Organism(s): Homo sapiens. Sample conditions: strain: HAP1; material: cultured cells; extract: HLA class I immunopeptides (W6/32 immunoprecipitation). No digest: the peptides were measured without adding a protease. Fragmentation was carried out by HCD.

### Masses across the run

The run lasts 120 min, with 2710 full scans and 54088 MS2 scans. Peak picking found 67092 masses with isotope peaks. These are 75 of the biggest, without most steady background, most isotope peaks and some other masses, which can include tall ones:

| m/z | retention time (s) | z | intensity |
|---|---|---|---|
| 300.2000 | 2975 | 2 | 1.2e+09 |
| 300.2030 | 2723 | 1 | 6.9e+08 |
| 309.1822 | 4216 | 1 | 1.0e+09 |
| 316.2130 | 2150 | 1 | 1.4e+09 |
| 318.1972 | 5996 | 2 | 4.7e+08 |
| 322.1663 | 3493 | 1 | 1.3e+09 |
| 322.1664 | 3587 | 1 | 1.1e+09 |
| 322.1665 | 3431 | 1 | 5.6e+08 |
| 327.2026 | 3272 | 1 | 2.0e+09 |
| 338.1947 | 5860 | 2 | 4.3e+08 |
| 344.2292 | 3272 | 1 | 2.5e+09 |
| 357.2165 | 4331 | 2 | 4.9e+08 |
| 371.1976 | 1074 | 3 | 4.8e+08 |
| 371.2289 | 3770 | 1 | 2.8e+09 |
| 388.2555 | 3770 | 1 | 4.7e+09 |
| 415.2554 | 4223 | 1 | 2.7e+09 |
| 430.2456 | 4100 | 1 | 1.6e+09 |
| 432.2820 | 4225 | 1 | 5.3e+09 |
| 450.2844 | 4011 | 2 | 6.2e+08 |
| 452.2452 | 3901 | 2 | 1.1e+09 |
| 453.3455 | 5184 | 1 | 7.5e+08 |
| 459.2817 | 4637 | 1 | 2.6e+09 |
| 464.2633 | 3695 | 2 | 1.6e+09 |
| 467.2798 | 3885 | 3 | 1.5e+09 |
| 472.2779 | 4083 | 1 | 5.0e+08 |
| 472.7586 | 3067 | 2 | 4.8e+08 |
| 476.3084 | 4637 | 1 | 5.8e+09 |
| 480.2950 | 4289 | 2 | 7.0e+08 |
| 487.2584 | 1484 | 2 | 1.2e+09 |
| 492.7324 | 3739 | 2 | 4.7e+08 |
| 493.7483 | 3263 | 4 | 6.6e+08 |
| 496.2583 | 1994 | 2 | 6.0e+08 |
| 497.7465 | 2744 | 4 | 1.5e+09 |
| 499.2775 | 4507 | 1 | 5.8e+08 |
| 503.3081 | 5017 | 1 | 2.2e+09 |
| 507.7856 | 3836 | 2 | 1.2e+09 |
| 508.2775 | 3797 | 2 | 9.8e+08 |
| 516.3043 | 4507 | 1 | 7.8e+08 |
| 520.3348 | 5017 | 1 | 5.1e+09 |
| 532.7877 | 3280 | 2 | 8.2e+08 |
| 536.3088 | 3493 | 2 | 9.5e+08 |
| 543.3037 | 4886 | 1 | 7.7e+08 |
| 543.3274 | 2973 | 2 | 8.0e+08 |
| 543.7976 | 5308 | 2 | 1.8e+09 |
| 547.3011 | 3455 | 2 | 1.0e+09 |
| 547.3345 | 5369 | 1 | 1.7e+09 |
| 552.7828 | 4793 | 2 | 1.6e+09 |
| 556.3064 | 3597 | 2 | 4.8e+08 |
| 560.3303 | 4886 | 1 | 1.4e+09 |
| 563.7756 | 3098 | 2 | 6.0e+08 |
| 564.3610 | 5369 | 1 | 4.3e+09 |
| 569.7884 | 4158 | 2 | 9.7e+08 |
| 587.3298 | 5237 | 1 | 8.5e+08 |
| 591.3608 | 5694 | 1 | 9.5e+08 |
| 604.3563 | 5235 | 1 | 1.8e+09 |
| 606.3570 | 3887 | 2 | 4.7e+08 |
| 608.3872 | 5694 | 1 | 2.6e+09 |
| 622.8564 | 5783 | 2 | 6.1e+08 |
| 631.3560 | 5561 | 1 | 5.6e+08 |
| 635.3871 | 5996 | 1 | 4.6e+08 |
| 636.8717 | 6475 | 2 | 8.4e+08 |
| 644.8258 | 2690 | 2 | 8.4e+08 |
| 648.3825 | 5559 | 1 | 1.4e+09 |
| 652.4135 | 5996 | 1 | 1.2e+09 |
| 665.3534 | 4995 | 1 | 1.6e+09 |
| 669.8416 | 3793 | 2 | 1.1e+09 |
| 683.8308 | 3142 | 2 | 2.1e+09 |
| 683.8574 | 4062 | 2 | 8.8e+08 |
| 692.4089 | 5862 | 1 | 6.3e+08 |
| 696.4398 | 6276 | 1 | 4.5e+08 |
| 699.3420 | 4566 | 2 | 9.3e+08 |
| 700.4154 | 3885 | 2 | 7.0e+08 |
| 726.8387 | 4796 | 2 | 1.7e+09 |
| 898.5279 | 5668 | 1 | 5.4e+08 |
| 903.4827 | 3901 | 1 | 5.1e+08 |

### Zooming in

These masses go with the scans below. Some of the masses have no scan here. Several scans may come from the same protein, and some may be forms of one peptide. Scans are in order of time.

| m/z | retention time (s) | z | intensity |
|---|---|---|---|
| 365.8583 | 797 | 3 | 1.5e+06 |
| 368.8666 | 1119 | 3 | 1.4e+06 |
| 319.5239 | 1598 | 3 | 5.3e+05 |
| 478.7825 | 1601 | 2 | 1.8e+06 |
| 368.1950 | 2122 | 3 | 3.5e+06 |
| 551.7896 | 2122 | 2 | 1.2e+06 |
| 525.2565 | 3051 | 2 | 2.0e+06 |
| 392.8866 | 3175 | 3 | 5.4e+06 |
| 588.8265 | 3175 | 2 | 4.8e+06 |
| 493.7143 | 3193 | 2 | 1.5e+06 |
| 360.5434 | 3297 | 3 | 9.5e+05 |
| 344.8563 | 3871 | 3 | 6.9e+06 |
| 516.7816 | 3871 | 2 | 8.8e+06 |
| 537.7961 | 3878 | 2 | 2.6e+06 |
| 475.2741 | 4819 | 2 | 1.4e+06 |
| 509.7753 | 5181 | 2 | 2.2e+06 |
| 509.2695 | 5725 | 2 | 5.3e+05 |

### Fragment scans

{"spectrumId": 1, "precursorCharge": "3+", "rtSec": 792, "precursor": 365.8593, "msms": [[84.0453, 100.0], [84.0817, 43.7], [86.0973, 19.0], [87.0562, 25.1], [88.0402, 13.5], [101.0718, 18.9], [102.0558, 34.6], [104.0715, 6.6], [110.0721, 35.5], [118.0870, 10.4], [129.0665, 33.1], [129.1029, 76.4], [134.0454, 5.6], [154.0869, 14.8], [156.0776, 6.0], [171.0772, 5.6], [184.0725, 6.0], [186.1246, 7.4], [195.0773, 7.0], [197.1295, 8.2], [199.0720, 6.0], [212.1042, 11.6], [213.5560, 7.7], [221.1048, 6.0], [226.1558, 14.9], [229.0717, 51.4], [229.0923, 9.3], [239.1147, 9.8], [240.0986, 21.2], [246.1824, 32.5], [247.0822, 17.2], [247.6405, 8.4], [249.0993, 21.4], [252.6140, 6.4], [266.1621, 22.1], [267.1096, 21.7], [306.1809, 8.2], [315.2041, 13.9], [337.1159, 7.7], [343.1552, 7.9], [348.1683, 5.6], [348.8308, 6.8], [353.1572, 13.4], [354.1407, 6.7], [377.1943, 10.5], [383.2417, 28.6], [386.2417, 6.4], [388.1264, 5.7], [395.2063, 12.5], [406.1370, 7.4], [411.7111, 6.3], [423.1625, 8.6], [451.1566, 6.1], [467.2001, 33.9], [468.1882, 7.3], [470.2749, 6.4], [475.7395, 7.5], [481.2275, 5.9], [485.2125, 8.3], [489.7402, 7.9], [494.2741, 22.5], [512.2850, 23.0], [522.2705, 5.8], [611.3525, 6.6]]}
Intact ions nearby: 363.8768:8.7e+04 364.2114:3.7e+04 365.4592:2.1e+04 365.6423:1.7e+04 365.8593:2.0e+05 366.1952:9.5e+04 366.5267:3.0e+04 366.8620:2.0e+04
Peptide: QQNNVEHKV (0.99)
Protein: Small ribosomal subunit protein eS7 (RPS7, P62081)
Interpreted peaks: {"84.0453": "immonium E-H2O", "84.0817": "immonium K-NH3", "87.0562": "immonium N", "101.0718": "a1", "102.0558": "immonium E", "110.0721": "immonium H", "118.0870": "y1", "239.1147": "b2-H2O", "240.0986": "b2-NH3", "246.1824": "y2", "247.6405": "y4-H2O^2+", "306.1809": "y5^2+", "353.1572": "b3-H2O", "354.1407": "b3-NH3", "377.1943": "internal EHK-H2O", "383.2417": "y3", "395.2063": "internal EHK", "411.7111": "y7-NH3^2+", "467.2001": "b4-H2O", "468.1882": "b4-NH3", "475.7395": "y8-NH3^2+", "481.2275": "b8-NH3^2+", "485.2125": "b4", "489.7402": "b8^2+", "494.2741": "y4-H2O", "512.2850": "y4", "611.3525": "y5"}

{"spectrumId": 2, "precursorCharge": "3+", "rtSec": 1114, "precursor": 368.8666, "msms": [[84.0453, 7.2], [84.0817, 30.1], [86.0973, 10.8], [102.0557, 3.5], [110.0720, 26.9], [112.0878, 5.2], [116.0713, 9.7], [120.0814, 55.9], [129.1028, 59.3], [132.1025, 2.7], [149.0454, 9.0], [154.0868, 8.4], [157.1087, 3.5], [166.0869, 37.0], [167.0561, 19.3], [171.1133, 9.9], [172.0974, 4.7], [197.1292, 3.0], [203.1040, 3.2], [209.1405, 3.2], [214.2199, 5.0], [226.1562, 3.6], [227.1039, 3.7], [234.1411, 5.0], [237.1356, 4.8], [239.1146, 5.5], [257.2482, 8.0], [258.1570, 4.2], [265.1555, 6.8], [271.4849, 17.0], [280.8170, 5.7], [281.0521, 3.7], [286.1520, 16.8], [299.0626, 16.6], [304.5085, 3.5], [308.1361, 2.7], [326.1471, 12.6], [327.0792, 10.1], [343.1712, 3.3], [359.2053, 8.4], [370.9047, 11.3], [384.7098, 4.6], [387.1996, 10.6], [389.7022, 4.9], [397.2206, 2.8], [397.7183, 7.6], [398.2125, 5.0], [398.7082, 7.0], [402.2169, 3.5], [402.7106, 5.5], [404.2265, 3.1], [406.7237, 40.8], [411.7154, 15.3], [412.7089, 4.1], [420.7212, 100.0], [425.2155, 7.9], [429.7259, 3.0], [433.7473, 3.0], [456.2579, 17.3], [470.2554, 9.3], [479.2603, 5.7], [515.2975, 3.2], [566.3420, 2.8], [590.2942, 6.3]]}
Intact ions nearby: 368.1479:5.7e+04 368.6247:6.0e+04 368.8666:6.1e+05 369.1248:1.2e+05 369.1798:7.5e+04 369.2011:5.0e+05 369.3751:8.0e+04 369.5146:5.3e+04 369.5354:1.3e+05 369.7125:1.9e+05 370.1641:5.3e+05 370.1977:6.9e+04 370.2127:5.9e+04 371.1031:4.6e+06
Peptide: RETKSTHVF (0.99)
Protein: Cadherin EGF LAG seven-pass G-type receptor 2 (CELSR2, Q9HCU4)
Interpreted peaks: {"84.0453": "immonium E-H2O", "84.0817": "immonium K-NH3", "102.0557": "immonium E", "110.0720": "immonium H", "112.0878": "immonium R-NH3", "120.0814": "immonium F", "166.0869": "y1", "209.1405": "internal HV-CO", "237.1356": "internal HV", "239.1146": "internal TH", "258.1570": "a2", "265.1555": "y2", "286.1520": "b2", "308.1361": "internal STH-H2O", "326.1471": "internal STH", "359.2053": "a3", "387.1996": "b3", "402.2169": "y3", "411.7154": "b7-H2O^2+", "420.7212": "b7^2+", "425.2155": "internal STHV", "470.2554": "b8^2+", "515.2975": "b4", "590.2942": "y5"}

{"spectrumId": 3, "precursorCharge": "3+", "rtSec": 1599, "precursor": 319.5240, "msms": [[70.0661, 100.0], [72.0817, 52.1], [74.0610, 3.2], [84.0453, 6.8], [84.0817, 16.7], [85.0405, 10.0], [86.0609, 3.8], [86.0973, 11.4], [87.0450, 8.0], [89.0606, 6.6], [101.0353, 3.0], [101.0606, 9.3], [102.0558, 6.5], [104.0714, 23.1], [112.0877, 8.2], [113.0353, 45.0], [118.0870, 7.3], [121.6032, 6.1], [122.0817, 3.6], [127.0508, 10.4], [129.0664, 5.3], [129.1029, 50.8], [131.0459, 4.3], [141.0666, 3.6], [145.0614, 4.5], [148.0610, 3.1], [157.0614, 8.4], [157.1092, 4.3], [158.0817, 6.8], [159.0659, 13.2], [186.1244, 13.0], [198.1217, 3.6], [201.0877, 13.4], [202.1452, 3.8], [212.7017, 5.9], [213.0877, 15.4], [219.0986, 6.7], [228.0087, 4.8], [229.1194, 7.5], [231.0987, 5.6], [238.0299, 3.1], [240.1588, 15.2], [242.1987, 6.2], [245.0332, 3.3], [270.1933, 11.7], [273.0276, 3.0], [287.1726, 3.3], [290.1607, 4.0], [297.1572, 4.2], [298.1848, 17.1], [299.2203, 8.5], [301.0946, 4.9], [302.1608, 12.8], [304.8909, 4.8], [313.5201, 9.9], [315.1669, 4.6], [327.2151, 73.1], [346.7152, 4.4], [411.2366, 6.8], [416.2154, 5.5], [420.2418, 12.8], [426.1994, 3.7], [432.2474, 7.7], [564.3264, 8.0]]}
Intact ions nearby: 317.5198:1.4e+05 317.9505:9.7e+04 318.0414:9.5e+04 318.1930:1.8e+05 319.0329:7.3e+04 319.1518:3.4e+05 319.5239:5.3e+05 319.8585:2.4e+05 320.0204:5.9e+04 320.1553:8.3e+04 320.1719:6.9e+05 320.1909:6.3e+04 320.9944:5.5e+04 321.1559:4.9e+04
Peptide: RLGPTGKEV (0.99)
Protein: Ankyrin repeat domain-containing protein 54 (ANKRD54, Q6NXT1)
Interpreted peaks: {"70.0661": "immonium P", "72.0817": "immonium V", "74.0610": "immonium T", "84.0453": "immonium E-H2O", "84.0817": "immonium K-NH3", "86.0973": "immonium L/I", "102.0558": "immonium E", "112.0877": "immonium R-NH3", "118.0870": "y1", "186.1244": "internal GK", "229.1194": "y2-H2O", "242.1987": "a2", "270.1933": "b2", "287.1726": "internal TGK", "297.1572": "internal GKE-H2O", "299.2203": "a3", "313.5201": "p-H2O^3+", "315.1669": "internal GKE", "327.2151": "b3", "346.7152": "b7-H2O^2+", "411.2366": "b8-H2O^2+", "416.2154": "internal TGKE", "420.2418": "b8^2+", "432.2474": "y4", "564.3264": "b6-H2O"}

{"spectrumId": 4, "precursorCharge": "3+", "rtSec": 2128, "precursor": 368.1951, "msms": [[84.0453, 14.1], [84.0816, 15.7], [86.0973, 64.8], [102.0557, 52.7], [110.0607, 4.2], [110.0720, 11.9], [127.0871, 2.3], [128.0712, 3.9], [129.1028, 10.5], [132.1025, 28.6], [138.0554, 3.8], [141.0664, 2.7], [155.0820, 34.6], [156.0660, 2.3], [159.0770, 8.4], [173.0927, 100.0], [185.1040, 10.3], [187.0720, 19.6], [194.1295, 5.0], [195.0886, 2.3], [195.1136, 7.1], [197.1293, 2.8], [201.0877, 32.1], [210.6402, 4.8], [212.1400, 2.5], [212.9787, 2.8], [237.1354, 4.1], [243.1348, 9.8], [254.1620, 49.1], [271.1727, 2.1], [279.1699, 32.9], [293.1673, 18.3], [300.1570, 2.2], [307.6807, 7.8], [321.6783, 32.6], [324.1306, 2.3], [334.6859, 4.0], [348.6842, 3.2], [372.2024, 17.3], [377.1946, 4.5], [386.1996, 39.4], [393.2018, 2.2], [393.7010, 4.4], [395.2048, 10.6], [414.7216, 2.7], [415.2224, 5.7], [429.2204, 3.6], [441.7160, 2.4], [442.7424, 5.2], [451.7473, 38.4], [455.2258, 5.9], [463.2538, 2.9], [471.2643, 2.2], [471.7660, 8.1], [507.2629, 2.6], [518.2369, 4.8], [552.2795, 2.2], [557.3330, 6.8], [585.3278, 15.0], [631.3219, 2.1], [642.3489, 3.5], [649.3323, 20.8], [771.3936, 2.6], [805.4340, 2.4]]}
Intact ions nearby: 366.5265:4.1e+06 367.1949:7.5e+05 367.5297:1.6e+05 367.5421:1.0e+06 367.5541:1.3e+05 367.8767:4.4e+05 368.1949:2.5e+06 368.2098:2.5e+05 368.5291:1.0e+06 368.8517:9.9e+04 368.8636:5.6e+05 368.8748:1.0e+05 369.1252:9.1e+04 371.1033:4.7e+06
Peptide: AEPRPPHGEL (0.99)
Protein: Thymidylate synthase (TYMS, P04818)
Interpreted peaks: {"84.0453": "immonium E-H2O", "86.0973": "immonium L/I", "102.0557": "immonium E", "110.0720": "immonium H", "132.1025": "y1", "173.0927": "a2", "201.0877": "b2", "243.1348": "y2-H2O", "300.1570": "y3-H2O", "324.1306": "internal HGE", "442.7424": "y8-H2O^2+", "451.7473": "y8^2+", "455.2258": "y4", "507.2629": "y9-H2O^2+", "518.2369": "internal PPHGE", "552.2795": "y5", "585.3278": "internal PRPPH", "631.3219": "b6-NH3", "642.3489": "internal PRPPHG", "649.3323": "y6", "805.4340": "y7"}

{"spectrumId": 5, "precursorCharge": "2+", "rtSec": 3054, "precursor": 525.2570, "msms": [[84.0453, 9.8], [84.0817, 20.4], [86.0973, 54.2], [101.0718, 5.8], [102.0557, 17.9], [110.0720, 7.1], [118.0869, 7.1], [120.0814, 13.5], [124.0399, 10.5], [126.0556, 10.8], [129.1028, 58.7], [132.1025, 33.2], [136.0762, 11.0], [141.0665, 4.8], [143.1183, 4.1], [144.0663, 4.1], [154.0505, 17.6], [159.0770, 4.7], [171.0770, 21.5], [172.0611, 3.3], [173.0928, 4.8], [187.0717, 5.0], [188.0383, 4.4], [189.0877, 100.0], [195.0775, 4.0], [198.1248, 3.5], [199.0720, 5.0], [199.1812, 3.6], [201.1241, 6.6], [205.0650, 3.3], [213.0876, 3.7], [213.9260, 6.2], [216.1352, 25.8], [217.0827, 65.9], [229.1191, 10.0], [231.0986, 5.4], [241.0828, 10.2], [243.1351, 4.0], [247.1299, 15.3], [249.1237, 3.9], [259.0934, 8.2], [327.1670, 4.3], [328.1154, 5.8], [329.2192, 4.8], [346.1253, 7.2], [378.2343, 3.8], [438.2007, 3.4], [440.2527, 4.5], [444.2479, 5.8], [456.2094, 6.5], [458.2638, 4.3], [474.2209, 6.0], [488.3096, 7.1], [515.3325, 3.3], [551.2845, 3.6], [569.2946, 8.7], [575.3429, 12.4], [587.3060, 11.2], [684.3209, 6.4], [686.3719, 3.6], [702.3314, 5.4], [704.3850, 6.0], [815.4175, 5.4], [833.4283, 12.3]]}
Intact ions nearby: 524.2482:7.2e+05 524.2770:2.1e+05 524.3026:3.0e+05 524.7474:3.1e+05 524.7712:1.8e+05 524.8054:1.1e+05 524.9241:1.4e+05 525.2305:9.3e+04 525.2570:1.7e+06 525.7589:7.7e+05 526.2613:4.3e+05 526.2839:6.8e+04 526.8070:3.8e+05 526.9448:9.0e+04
Peptide: SEEESKIDL (0.99)
Protein: Tyrosine--tRNA ligase, cytoplasmic (YARS1, P54577)
Interpreted peaks: {"84.0453": "immonium E-H2O", "84.0817": "immonium K-NH3", "86.0973": "immonium L/I", "102.0557": "immonium E", "132.1025": "y1", "189.0877": "a2", "198.1248": "internal SK-H2O", "199.0720": "b2-H2O", "216.1352": "internal SK", "217.0827": "b2", "229.1191": "y2-H2O", "231.0986": "internal EE-CO", "241.0828": "internal EE-H2O", "247.1299": "y2", "259.0934": "internal EE", "328.1154": "b3-H2O", "329.2192": "internal SKI", "346.1253": "b3", "444.2479": "internal SKID", "458.2638": "internal ESKI", "474.2209": "internal EESK", "488.3096": "y4", "575.3429": "y5", "686.3719": "y6-H2O", "704.3850": "y6", "815.4175": "y7-H2O", "833.4283": "y7"}

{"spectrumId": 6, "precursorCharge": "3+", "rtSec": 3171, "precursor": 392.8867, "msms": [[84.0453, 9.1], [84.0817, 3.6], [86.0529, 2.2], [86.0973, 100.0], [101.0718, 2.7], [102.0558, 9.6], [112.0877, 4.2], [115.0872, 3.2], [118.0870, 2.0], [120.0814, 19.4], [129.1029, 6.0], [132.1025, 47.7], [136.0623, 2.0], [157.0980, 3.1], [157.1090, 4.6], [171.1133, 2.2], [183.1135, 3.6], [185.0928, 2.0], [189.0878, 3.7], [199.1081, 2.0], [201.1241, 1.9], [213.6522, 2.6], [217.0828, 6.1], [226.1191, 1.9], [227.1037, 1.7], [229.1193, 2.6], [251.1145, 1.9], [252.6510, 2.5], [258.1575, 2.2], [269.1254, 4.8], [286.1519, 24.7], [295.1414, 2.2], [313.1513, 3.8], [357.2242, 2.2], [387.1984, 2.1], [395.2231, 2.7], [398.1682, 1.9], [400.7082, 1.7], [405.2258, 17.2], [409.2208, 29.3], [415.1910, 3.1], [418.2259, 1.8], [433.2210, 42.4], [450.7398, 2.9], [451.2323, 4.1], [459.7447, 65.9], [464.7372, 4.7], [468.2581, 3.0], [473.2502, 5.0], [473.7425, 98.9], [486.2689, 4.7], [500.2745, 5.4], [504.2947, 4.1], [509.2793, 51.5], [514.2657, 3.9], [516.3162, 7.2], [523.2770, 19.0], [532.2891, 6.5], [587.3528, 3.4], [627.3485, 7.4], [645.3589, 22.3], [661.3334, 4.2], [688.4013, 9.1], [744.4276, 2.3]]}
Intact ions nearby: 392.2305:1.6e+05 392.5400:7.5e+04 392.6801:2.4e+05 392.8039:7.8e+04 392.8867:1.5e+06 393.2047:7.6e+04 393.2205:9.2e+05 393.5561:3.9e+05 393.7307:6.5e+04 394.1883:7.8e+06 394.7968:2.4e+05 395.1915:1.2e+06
Peptide: REFVEREVI (0.99)
Protein: Large ribosomal subunit protein mL43 (MRPL43, Q8N983)
Interpreted peaks: {"84.0453": "immonium E-H2O", "86.0973": "immonium L/I", "102.0558": "immonium E", "112.0877": "immonium R-NH3", "120.0814": "immonium F", "132.1025": "y1", "201.1241": "internal VE-CO", "229.1193": "internal VE", "258.1575": "a2", "269.1254": "b2-NH3", "286.1519": "b2", "400.7082": "b6-NH3^2+", "405.2258": "a3", "409.2208": "b6^2+", "433.2210": "b3", "464.7372": "b7-H2O^2+", "473.7425": "b7^2+", "504.2947": "a4", "514.2657": "internal VERE", "516.3162": "y4", "523.2770": "b8^2+", "532.2891": "b4", "627.3485": "y5-H2O", "645.3589": "y5", "661.3334": "b5", "744.4276": "y6"}

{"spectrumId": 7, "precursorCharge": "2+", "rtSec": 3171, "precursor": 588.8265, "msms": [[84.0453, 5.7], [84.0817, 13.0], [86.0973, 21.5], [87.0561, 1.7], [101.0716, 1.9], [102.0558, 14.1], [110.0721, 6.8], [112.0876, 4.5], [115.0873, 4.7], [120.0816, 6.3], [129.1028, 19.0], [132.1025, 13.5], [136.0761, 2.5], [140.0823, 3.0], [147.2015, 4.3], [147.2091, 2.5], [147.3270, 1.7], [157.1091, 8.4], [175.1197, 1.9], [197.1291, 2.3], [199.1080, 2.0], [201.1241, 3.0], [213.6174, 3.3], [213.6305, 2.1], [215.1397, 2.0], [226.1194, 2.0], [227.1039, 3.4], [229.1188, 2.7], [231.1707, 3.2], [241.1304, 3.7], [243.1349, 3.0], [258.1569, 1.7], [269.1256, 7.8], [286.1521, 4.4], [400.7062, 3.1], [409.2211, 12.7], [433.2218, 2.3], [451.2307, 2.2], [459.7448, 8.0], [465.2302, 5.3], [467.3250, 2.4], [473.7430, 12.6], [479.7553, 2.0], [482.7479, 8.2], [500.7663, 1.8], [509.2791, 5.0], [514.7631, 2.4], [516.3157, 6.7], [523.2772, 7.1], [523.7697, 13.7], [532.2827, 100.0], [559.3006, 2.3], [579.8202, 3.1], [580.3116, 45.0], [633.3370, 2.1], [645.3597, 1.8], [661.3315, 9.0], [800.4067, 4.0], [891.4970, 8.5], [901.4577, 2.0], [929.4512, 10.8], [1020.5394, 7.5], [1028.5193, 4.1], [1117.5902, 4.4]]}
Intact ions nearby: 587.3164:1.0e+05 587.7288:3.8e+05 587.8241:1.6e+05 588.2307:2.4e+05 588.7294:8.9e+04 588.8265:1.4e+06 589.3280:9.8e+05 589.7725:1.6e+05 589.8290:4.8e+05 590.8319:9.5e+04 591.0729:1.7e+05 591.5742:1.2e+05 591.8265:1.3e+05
Same neutral mass as scan 6, at another charge and at about the same time. The peaks in common include that scan's b3, b5, b6^2+, b7^2+, b8^2+, y1, y4 and y5.
Peptide: REFVEREVI (0.99)
Protein: Large ribosomal subunit protein mL43 (MRPL43, Q8N983)
Interpreted peaks: {"84.0453": "immonium E-H2O", "86.0973": "immonium L/I", "102.0558": "immonium E", "112.0876": "immonium R-NH3", "120.0816": "immonium F", "132.1025": "y1", "201.1241": "internal VE-CO", "229.1188": "internal VE", "231.1707": "y2", "258.1569": "a2", "269.1256": "b2-NH3", "286.1521": "b2", "400.7062": "b6-NH3^2+", "409.2211": "b6^2+", "433.2218": "b3", "465.2302": "b7-NH3^2+", "473.7430": "b7^2+", "514.7631": "b8-NH3^2+", "516.3157": "y4", "523.2772": "b8^2+", "579.8202": "p-H2O^2+", "580.3116": "p-NH3^2+", "633.3370": "a5", "645.3597": "y5", "661.3315": "b5", "800.4067": "b6-NH3", "891.4970": "y7", "929.4512": "b7-NH3", "1020.5394": "y8", "1028.5193": "b8-NH3"}

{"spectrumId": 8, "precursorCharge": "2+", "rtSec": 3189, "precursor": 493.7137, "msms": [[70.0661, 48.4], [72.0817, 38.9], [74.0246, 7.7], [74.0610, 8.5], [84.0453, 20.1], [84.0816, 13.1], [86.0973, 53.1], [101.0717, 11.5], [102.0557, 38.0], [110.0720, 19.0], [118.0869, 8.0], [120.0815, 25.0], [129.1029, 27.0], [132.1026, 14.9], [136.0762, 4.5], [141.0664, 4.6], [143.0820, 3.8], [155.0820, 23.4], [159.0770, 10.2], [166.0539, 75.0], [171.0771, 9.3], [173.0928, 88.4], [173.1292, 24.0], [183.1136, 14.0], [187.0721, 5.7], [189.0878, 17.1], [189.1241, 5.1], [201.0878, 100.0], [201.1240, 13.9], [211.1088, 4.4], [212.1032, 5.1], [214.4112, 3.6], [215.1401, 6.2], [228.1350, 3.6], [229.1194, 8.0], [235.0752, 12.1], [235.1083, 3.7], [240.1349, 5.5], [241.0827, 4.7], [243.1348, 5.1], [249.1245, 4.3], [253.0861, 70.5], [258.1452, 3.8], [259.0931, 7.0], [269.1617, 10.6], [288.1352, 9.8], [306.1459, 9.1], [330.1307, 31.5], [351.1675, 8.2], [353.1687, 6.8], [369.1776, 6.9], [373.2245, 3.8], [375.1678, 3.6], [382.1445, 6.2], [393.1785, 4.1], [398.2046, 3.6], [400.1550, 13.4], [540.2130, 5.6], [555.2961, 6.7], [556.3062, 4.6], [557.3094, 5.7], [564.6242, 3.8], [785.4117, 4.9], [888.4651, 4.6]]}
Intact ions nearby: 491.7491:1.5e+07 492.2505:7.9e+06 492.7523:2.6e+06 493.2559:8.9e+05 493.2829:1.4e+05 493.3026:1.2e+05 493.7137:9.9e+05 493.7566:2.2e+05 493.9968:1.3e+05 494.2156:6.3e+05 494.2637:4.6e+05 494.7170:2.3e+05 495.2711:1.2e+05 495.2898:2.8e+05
Peptide: AEEVGTFSM[Oxidation] (0.99)
Protein: Nuclear pore complex protein Nup50 (NUP50, Q9UKX7)
Interpreted peaks: {"72.0817": "immonium V", "74.0610": "immonium T", "84.0453": "immonium E-H2O", "102.0557": "immonium E", "120.0815": "immonium F", "141.0664": "internal GT-H2O", "159.0770": "internal GT", "166.0539": "y1", "173.0928": "a2", "189.0878": "y2-CH4SO", "201.0878": "b2", "201.1240": "internal EV-CO", "211.1088": "internal EV-H2O", "229.1194": "internal EV", "235.0752": "y2-H2O", "235.1083": "internal FS", "240.1349": "internal VGT-H2O", "241.0827": "internal EE-H2O", "249.1245": "internal TF", "253.0861": "y2", "258.1452": "internal VGT", "259.0931": "internal EE", "288.1352": "internal GTF-H2O", "306.1459": "internal GTF", "330.1307": "b3", "382.1445": "y3-H2O", "393.1785": "internal GTFS", "400.1550": "y3", "540.2130": "y5-H2O"}

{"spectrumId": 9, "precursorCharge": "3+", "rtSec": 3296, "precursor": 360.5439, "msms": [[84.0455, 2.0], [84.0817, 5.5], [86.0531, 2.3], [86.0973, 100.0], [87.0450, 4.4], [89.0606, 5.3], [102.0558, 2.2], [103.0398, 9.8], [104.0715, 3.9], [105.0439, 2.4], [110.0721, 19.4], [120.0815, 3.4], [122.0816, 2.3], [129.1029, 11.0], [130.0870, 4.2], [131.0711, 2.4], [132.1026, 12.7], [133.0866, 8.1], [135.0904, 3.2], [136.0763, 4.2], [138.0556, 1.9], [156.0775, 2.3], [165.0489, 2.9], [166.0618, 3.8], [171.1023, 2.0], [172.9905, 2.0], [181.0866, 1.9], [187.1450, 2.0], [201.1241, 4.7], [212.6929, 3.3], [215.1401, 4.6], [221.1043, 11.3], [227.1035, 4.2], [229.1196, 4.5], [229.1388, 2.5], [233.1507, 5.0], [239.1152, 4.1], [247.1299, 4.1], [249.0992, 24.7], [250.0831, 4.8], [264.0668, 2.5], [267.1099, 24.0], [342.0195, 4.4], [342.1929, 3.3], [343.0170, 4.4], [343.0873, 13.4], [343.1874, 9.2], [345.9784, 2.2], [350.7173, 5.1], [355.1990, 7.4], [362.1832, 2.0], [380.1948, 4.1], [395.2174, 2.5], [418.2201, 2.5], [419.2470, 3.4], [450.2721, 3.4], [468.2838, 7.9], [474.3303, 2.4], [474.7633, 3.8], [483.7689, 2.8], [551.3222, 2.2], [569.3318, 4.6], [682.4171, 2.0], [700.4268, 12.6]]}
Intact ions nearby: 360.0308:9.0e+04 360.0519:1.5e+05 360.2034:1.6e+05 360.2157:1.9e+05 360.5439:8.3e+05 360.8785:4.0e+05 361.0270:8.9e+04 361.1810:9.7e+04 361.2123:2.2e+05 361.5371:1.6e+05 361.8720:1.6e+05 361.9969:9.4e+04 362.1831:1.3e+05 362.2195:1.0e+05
Peptide: LEHPEKLTL (0.99)
Protein: Hyaluronan and proteoglycan link protein 3 (HAPLN3, Q96S86)
Interpreted peaks: {"84.0455": "immonium E-H2O", "84.0817": "immonium K-NH3", "86.0973": "immonium L/I", "102.0558": "immonium E", "110.0721": "immonium H", "132.1026": "y1", "215.1401": "a2", "227.1035": "internal PE", "233.1507": "y2", "239.1152": "internal EH-CO", "249.0992": "internal EH-H2O", "267.1099": "internal EH", "350.7173": "y6^2+", "355.1990": "internal PEK", "362.1832": "b3-H2O", "380.1948": "b3", "419.2470": "y7^2+", "468.2838": "internal PEKL", "474.3303": "y4", "474.7633": "b8^2+", "483.7689": "y8^2+", "569.3318": "internal PEKLT", "682.4171": "y6-H2O", "700.4268": "y6"}

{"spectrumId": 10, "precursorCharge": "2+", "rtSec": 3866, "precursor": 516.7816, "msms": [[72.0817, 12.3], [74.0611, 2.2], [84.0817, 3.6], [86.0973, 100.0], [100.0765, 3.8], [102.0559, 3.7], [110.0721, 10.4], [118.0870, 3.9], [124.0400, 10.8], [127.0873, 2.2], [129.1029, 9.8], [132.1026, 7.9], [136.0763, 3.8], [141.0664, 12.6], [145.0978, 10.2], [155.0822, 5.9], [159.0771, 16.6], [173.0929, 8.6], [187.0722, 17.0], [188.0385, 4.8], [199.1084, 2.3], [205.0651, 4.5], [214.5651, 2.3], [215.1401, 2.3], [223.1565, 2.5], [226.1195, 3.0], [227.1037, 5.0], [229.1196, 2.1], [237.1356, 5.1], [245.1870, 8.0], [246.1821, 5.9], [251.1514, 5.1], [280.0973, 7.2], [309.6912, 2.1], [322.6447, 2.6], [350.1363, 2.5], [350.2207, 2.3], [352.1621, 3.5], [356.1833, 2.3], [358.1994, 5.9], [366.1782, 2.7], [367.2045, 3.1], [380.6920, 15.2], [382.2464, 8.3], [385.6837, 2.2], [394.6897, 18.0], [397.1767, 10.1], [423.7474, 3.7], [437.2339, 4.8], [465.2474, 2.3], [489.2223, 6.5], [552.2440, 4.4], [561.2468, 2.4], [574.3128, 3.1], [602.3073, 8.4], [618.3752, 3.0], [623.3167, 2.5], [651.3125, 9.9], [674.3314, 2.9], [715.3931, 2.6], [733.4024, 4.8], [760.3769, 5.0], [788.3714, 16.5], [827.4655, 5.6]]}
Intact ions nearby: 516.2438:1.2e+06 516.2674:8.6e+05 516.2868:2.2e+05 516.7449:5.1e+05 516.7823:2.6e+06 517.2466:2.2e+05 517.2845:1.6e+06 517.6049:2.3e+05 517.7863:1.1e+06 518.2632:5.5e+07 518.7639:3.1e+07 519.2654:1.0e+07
Peptide: GEIDHVHIL (0.99)
Protein: BTB/POZ domain-containing protein 9 (BTBD9, Q96Q07)
Interpreted peaks: {"72.0817": "immonium V", "86.0973": "immonium L/I", "102.0559": "immonium E", "110.0721": "immonium H", "132.1026": "y1", "159.0771": "a2", "187.0722": "b2", "223.1565": "internal HI-CO", "229.1196": "internal ID", "237.1356": "internal HV", "245.1870": "y2", "251.1514": "internal HI", "309.6912": "y5^2+", "350.2207": "internal VHI", "352.1621": "internal DHV", "358.1994": "y6-H2O^2+", "366.1782": "internal IDH", "367.2045": "y6^2+", "382.2464": "y3", "385.6837": "b7-H2O^2+", "394.6897": "b7^2+", "397.1767": "b4-H2O", "423.7474": "y7^2+", "465.2474": "internal IDHV", "489.2223": "internal DHVH", "552.2440": "b5", "618.3752": "y5", "623.3167": "a6", "651.3125": "b6", "715.3931": "y6-H2O", "733.4024": "y6", "760.3769": "a7", "788.3714": "b7"}

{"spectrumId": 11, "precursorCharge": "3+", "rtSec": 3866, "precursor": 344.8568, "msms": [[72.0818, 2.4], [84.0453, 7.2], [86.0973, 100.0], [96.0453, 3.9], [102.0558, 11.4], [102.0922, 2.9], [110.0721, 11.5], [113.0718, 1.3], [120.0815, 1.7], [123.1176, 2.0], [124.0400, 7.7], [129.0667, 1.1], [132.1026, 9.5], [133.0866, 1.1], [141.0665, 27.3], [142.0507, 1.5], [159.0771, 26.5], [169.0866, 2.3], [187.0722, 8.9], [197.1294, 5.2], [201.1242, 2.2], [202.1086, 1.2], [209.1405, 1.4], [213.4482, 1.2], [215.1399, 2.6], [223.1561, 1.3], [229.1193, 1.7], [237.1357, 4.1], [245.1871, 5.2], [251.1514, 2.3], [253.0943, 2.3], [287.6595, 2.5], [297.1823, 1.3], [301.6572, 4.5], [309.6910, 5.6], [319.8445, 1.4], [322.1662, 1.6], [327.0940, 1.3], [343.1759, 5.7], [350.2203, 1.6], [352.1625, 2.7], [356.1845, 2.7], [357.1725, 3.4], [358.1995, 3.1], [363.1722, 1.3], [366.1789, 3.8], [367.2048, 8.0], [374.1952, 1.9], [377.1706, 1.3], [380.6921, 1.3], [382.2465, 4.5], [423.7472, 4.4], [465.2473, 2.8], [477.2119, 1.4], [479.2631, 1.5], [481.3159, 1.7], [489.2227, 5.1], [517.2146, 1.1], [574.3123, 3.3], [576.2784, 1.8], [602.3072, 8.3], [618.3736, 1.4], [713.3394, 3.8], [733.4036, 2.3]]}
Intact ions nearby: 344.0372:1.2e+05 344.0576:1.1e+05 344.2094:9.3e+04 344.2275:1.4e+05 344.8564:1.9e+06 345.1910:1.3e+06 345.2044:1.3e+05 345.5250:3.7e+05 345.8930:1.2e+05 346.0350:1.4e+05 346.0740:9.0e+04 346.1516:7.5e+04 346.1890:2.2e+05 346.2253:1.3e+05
The same neutral mass as scan 10, in a different charge state and at about the same time. The peaks in common include scan 10's y1, y2, y3, y5, y5^2+, y6, y6^2+ and y7^2+.
Peptide: GEIDHVHIL (0.99)
Protein: BTB/POZ domain-containing protein 9 (BTBD9, Q96Q07)
Interpreted peaks: {"72.0818": "immonium V", "84.0453": "immonium E-H2O", "86.0973": "immonium L/I", "102.0558": "immonium E", "110.0721": "immonium H", "132.1026": "y1", "159.0771": "a2", "187.0722": "b2", "201.1242": "internal ID-CO", "209.1405": "internal HV-CO", "223.1561": "internal HI-CO", "229.1193": "internal ID", "237.1357": "internal HV", "245.1871": "y2", "251.1514": "internal HI", "253.0943": "internal DH", "309.6910": "y5^2+", "350.2203": "internal VHI", "352.1625": "internal DHV", "358.1995": "y6-H2O^2+", "366.1789": "internal IDH", "367.2048": "y6^2+", "374.1952": "internal HVH", "382.2465": "y3", "423.7472": "y7^2+", "465.2473": "internal IDHV", "479.2631": "y8-H2O^2+", "481.3159": "y4", "489.2227": "internal DHVH", "618.3736": "y5", "733.4036": "y6"}

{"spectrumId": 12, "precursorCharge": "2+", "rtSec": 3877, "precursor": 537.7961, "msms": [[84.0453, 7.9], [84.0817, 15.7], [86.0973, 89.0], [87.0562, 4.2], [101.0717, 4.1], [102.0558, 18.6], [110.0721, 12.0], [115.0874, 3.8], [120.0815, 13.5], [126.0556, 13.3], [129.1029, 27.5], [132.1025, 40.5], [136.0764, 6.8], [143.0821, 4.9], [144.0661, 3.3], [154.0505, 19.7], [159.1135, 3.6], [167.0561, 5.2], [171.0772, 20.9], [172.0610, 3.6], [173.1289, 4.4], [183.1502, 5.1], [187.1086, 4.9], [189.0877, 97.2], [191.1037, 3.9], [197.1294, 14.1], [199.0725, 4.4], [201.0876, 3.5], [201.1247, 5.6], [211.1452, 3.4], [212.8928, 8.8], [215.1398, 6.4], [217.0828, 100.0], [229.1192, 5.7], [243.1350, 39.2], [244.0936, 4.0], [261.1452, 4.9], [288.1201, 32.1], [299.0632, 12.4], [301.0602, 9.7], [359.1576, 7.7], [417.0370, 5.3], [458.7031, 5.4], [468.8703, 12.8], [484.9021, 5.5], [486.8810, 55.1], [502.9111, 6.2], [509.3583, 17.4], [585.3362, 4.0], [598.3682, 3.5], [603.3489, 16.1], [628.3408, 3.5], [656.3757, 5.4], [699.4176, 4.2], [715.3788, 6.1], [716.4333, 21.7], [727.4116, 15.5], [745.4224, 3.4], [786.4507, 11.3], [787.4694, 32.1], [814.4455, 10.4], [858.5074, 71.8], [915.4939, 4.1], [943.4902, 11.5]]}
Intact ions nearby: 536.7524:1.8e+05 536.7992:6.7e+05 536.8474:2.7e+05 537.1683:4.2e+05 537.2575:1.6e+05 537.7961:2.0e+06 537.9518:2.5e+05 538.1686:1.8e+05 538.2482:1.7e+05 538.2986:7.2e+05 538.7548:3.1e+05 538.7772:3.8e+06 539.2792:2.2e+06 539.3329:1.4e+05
Peptide: SEAAIRSVEL (0.99)
Protein: Vacuolar protein sorting-associated protein 26C (VPS26C, O14972)
Interpreted peaks: {"84.0453": "immonium E-H2O", "86.0973": "immonium L/I", "102.0558": "immonium E", "115.0874": "internal AA-CO", "132.1025": "y1", "143.0821": "internal AA", "159.1135": "internal SV-CO", "187.1086": "internal SV", "189.0877": "a2", "199.0725": "b2-H2O", "201.0876": "internal EA", "201.1247": "internal VE-CO", "217.0828": "b2", "229.1192": "internal VE", "243.1350": "y2-H2O", "261.1452": "y2", "288.1201": "b3", "359.1576": "b4", "585.3362": "y5-H2O", "603.3489": "y5", "628.3408": "b6", "715.3788": "b7", "716.4333": "y6", "786.4507": "a8", "787.4694": "y7", "814.4455": "b8", "858.5074": "y8", "915.4939": "a9", "943.4902": "b9"}

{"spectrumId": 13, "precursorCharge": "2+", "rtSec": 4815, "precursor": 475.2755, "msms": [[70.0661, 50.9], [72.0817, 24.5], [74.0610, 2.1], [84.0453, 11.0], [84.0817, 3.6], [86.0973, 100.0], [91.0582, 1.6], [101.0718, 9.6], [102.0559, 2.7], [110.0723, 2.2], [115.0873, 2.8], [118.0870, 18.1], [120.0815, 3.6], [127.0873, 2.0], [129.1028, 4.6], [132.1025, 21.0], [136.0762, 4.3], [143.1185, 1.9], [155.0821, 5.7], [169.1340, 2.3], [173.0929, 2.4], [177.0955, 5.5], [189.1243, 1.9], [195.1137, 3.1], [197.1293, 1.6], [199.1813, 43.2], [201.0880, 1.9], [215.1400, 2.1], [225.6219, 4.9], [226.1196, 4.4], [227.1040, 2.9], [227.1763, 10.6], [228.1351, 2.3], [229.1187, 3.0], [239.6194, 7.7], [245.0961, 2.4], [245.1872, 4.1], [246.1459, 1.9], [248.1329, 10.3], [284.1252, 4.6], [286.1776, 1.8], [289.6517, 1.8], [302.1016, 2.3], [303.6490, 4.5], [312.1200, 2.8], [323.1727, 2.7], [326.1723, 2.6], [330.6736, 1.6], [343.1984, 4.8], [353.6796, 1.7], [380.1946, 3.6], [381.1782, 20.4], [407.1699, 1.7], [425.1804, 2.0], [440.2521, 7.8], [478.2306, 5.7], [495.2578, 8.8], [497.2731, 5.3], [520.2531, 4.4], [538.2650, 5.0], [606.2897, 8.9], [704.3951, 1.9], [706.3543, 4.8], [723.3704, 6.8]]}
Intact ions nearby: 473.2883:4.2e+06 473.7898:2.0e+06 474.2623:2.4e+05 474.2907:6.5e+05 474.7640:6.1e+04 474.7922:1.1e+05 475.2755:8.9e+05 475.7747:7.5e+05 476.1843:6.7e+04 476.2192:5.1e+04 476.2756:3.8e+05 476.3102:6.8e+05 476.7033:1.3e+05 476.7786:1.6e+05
Peptide: LIPEGPPQV (0.99)
Protein: Homocysteine-responsive endoplasmic reticulum-resident ubiquitin-like domain member 2 protein (HERPUD2, Q9BSE4)
Interpreted peaks: {"70.0661": "immonium P", "72.0817": "immonium V", "84.0453": "immonium E-H2O", "86.0973": "immonium L/I", "101.0718": "immonium Q", "102.0559": "immonium E", "118.0870": "y1", "127.0873": "internal GP-CO", "155.0821": "internal GP", "195.1137": "internal PP", "199.1813": "a2", "226.1196": "internal PQ", "227.1040": "internal PE", "227.1763": "b2", "228.1351": "y2-H2O", "229.1187": "y2-NH3", "246.1459": "y2", "284.1252": "internal PEG", "323.1727": "internal PPQ", "326.1723": "y3-NH3", "343.1984": "y3", "380.1946": "internal GPPQ", "381.1782": "internal PEGP", "440.2521": "y4", "478.2306": "internal PEGPP", "497.2731": "y5", "606.2897": "internal PEGPPQ", "704.3951": "b7", "723.3704": "y7"}

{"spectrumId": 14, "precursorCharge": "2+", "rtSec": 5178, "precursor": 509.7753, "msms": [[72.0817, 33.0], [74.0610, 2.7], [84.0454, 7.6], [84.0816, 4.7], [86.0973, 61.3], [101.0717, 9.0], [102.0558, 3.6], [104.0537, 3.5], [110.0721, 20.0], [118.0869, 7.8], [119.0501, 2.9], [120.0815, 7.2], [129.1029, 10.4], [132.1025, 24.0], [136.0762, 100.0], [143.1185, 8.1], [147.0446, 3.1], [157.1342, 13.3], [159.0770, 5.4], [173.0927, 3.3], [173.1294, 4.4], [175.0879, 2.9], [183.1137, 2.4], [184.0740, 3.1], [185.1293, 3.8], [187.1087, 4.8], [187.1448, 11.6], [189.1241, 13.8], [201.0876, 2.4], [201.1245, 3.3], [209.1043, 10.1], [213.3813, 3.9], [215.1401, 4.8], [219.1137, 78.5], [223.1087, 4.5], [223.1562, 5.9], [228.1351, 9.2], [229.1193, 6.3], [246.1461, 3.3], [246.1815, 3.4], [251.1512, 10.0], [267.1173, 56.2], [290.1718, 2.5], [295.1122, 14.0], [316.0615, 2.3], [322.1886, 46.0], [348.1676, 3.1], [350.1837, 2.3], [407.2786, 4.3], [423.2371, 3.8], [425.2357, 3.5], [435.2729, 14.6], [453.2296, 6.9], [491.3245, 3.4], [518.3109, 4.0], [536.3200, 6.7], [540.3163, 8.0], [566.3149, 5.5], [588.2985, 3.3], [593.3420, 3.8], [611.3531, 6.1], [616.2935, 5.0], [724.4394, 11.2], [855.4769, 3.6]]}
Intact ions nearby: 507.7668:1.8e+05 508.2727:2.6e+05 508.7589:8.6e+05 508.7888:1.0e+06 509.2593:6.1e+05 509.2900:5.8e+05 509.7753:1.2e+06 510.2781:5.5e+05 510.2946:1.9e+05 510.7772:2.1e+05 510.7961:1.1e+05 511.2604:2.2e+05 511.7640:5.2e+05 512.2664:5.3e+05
Peptide: YMIAHITGL (0.99)
Protein: Thymidylate synthase (TYMS, P04818)
Interpreted peaks: {"74.0610": "immonium T", "86.0973": "immonium L/I", "104.0537": "immonium M", "110.0721": "immonium H", "132.1025": "y1", "136.0762": "immonium Y", "157.1342": "internal IA-CO", "159.0770": "internal TG", "185.1293": "internal IA", "187.1448": "internal IT-CO", "189.1241": "y2", "209.1043": "internal AH", "215.1401": "internal IT", "223.1562": "internal HI-CO", "251.1512": "internal HI", "267.1173": "a2", "290.1718": "y3", "295.1122": "b2", "322.1886": "internal IAH", "423.2371": "internal AHIT", "435.2729": "internal IAHI", "453.2296": "internal MIAH", "540.3163": "y5", "588.2985": "a5", "593.3420": "y6-H2O", "611.3531": "y6", "616.2935": "b5", "724.4394": "y7", "855.4769": "y8"}

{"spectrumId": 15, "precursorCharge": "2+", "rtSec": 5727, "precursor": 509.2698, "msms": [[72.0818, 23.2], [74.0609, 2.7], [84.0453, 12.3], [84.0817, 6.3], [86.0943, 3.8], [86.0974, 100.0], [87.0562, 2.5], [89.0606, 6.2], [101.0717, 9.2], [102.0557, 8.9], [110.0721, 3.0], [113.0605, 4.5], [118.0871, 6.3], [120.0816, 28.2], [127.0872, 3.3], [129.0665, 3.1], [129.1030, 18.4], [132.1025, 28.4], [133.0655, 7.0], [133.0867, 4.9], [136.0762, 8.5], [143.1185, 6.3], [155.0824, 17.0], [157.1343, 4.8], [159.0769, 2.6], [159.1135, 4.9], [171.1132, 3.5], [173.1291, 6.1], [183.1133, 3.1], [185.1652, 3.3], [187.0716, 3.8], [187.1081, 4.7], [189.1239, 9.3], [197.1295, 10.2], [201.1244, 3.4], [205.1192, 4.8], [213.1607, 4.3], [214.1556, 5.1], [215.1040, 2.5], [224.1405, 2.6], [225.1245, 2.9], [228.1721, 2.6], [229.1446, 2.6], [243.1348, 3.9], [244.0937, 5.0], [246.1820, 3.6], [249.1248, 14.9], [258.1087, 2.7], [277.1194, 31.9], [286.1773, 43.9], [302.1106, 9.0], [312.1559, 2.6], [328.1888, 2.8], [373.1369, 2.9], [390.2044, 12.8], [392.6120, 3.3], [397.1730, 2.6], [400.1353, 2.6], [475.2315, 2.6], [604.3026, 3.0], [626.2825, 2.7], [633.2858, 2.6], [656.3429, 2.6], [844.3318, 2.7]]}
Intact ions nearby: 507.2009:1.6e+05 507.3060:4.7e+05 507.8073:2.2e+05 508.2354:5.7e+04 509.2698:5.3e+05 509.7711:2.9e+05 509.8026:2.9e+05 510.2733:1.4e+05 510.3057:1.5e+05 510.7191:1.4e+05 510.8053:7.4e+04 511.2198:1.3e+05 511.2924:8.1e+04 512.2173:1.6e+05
Peptide: FEIVDQPGL (0.90)
Protein: Ataxin-7-like protein 3 (ATXN7L3, Q14CW9)
Interpreted peaks: {"72.0818": "immonium V", "84.0453": "immonium E-H2O", "86.0974": "immonium L/I", "101.0717": "immonium Q", "102.0557": "immonium E", "120.0816": "immonium F", "127.0872": "internal PG-CO", "132.1025": "y1", "155.0824": "internal PG", "171.1132": "y2-H2O", "185.1652": "internal IV-CO", "187.1081": "internal VD-CO", "189.1239": "y2", "213.1607": "internal IV", "215.1040": "internal VD", "225.1245": "internal EI-H2O", "243.1348": "internal EI", "244.0937": "internal DQ", "249.1248": "a2", "277.1194": "b2", "286.1773": "y3", "328.1888": "internal IVD", "390.2044": "b3", "604.3026": "b5"}

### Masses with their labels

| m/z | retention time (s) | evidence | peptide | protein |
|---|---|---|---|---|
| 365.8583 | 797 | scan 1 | QQNNVEHKV | RPS7 |
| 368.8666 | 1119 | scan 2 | RETKSTHVF | CELSR2 |
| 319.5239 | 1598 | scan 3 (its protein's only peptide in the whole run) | RLGPTGKEV | ANKRD54 (rests on one peptide) |
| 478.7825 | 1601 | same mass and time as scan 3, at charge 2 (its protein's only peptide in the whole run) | RLGPTGKEV | ANKRD54 (rests on one peptide) |
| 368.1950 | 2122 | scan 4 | AEPRPPHGEL | TYMS |
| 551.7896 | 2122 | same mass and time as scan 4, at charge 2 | AEPRPPHGEL | TYMS |
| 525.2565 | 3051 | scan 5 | SEEESKIDL | YARS1 |
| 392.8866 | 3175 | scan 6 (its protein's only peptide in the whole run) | REFVEREVI | MRPL43 (rests on one peptide) |
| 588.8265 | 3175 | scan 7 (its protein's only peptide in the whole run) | REFVEREVI | MRPL43 (rests on one peptide) |
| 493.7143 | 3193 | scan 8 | AEEVGTFSM[Oxidation] | NUP50 |
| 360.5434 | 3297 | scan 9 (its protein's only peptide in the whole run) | LEHPEKLTL | HAPLN3 (rests on one peptide) |
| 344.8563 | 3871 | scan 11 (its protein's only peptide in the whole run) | GEIDHVHIL | BTBD9 (rests on one peptide) |
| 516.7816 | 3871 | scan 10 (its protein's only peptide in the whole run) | GEIDHVHIL | BTBD9 (rests on one peptide) |
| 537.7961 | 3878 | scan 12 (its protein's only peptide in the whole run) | SEAAIRSVEL | VPS26C (rests on one peptide) |
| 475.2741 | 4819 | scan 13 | LIPEGPPQV | HERPUD2 |
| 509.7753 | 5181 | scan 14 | YMIAHITGL | TYMS |
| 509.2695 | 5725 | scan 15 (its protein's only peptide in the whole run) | FEIVDQPGL | ATXN7L3 (rests on one peptide) |

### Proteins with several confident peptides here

- Scans 4 and 14: 2 peptides of Thymidylate synthase (TYMS, P04818). These scans cover residues 22-31 and 235-243 of its 313 residues.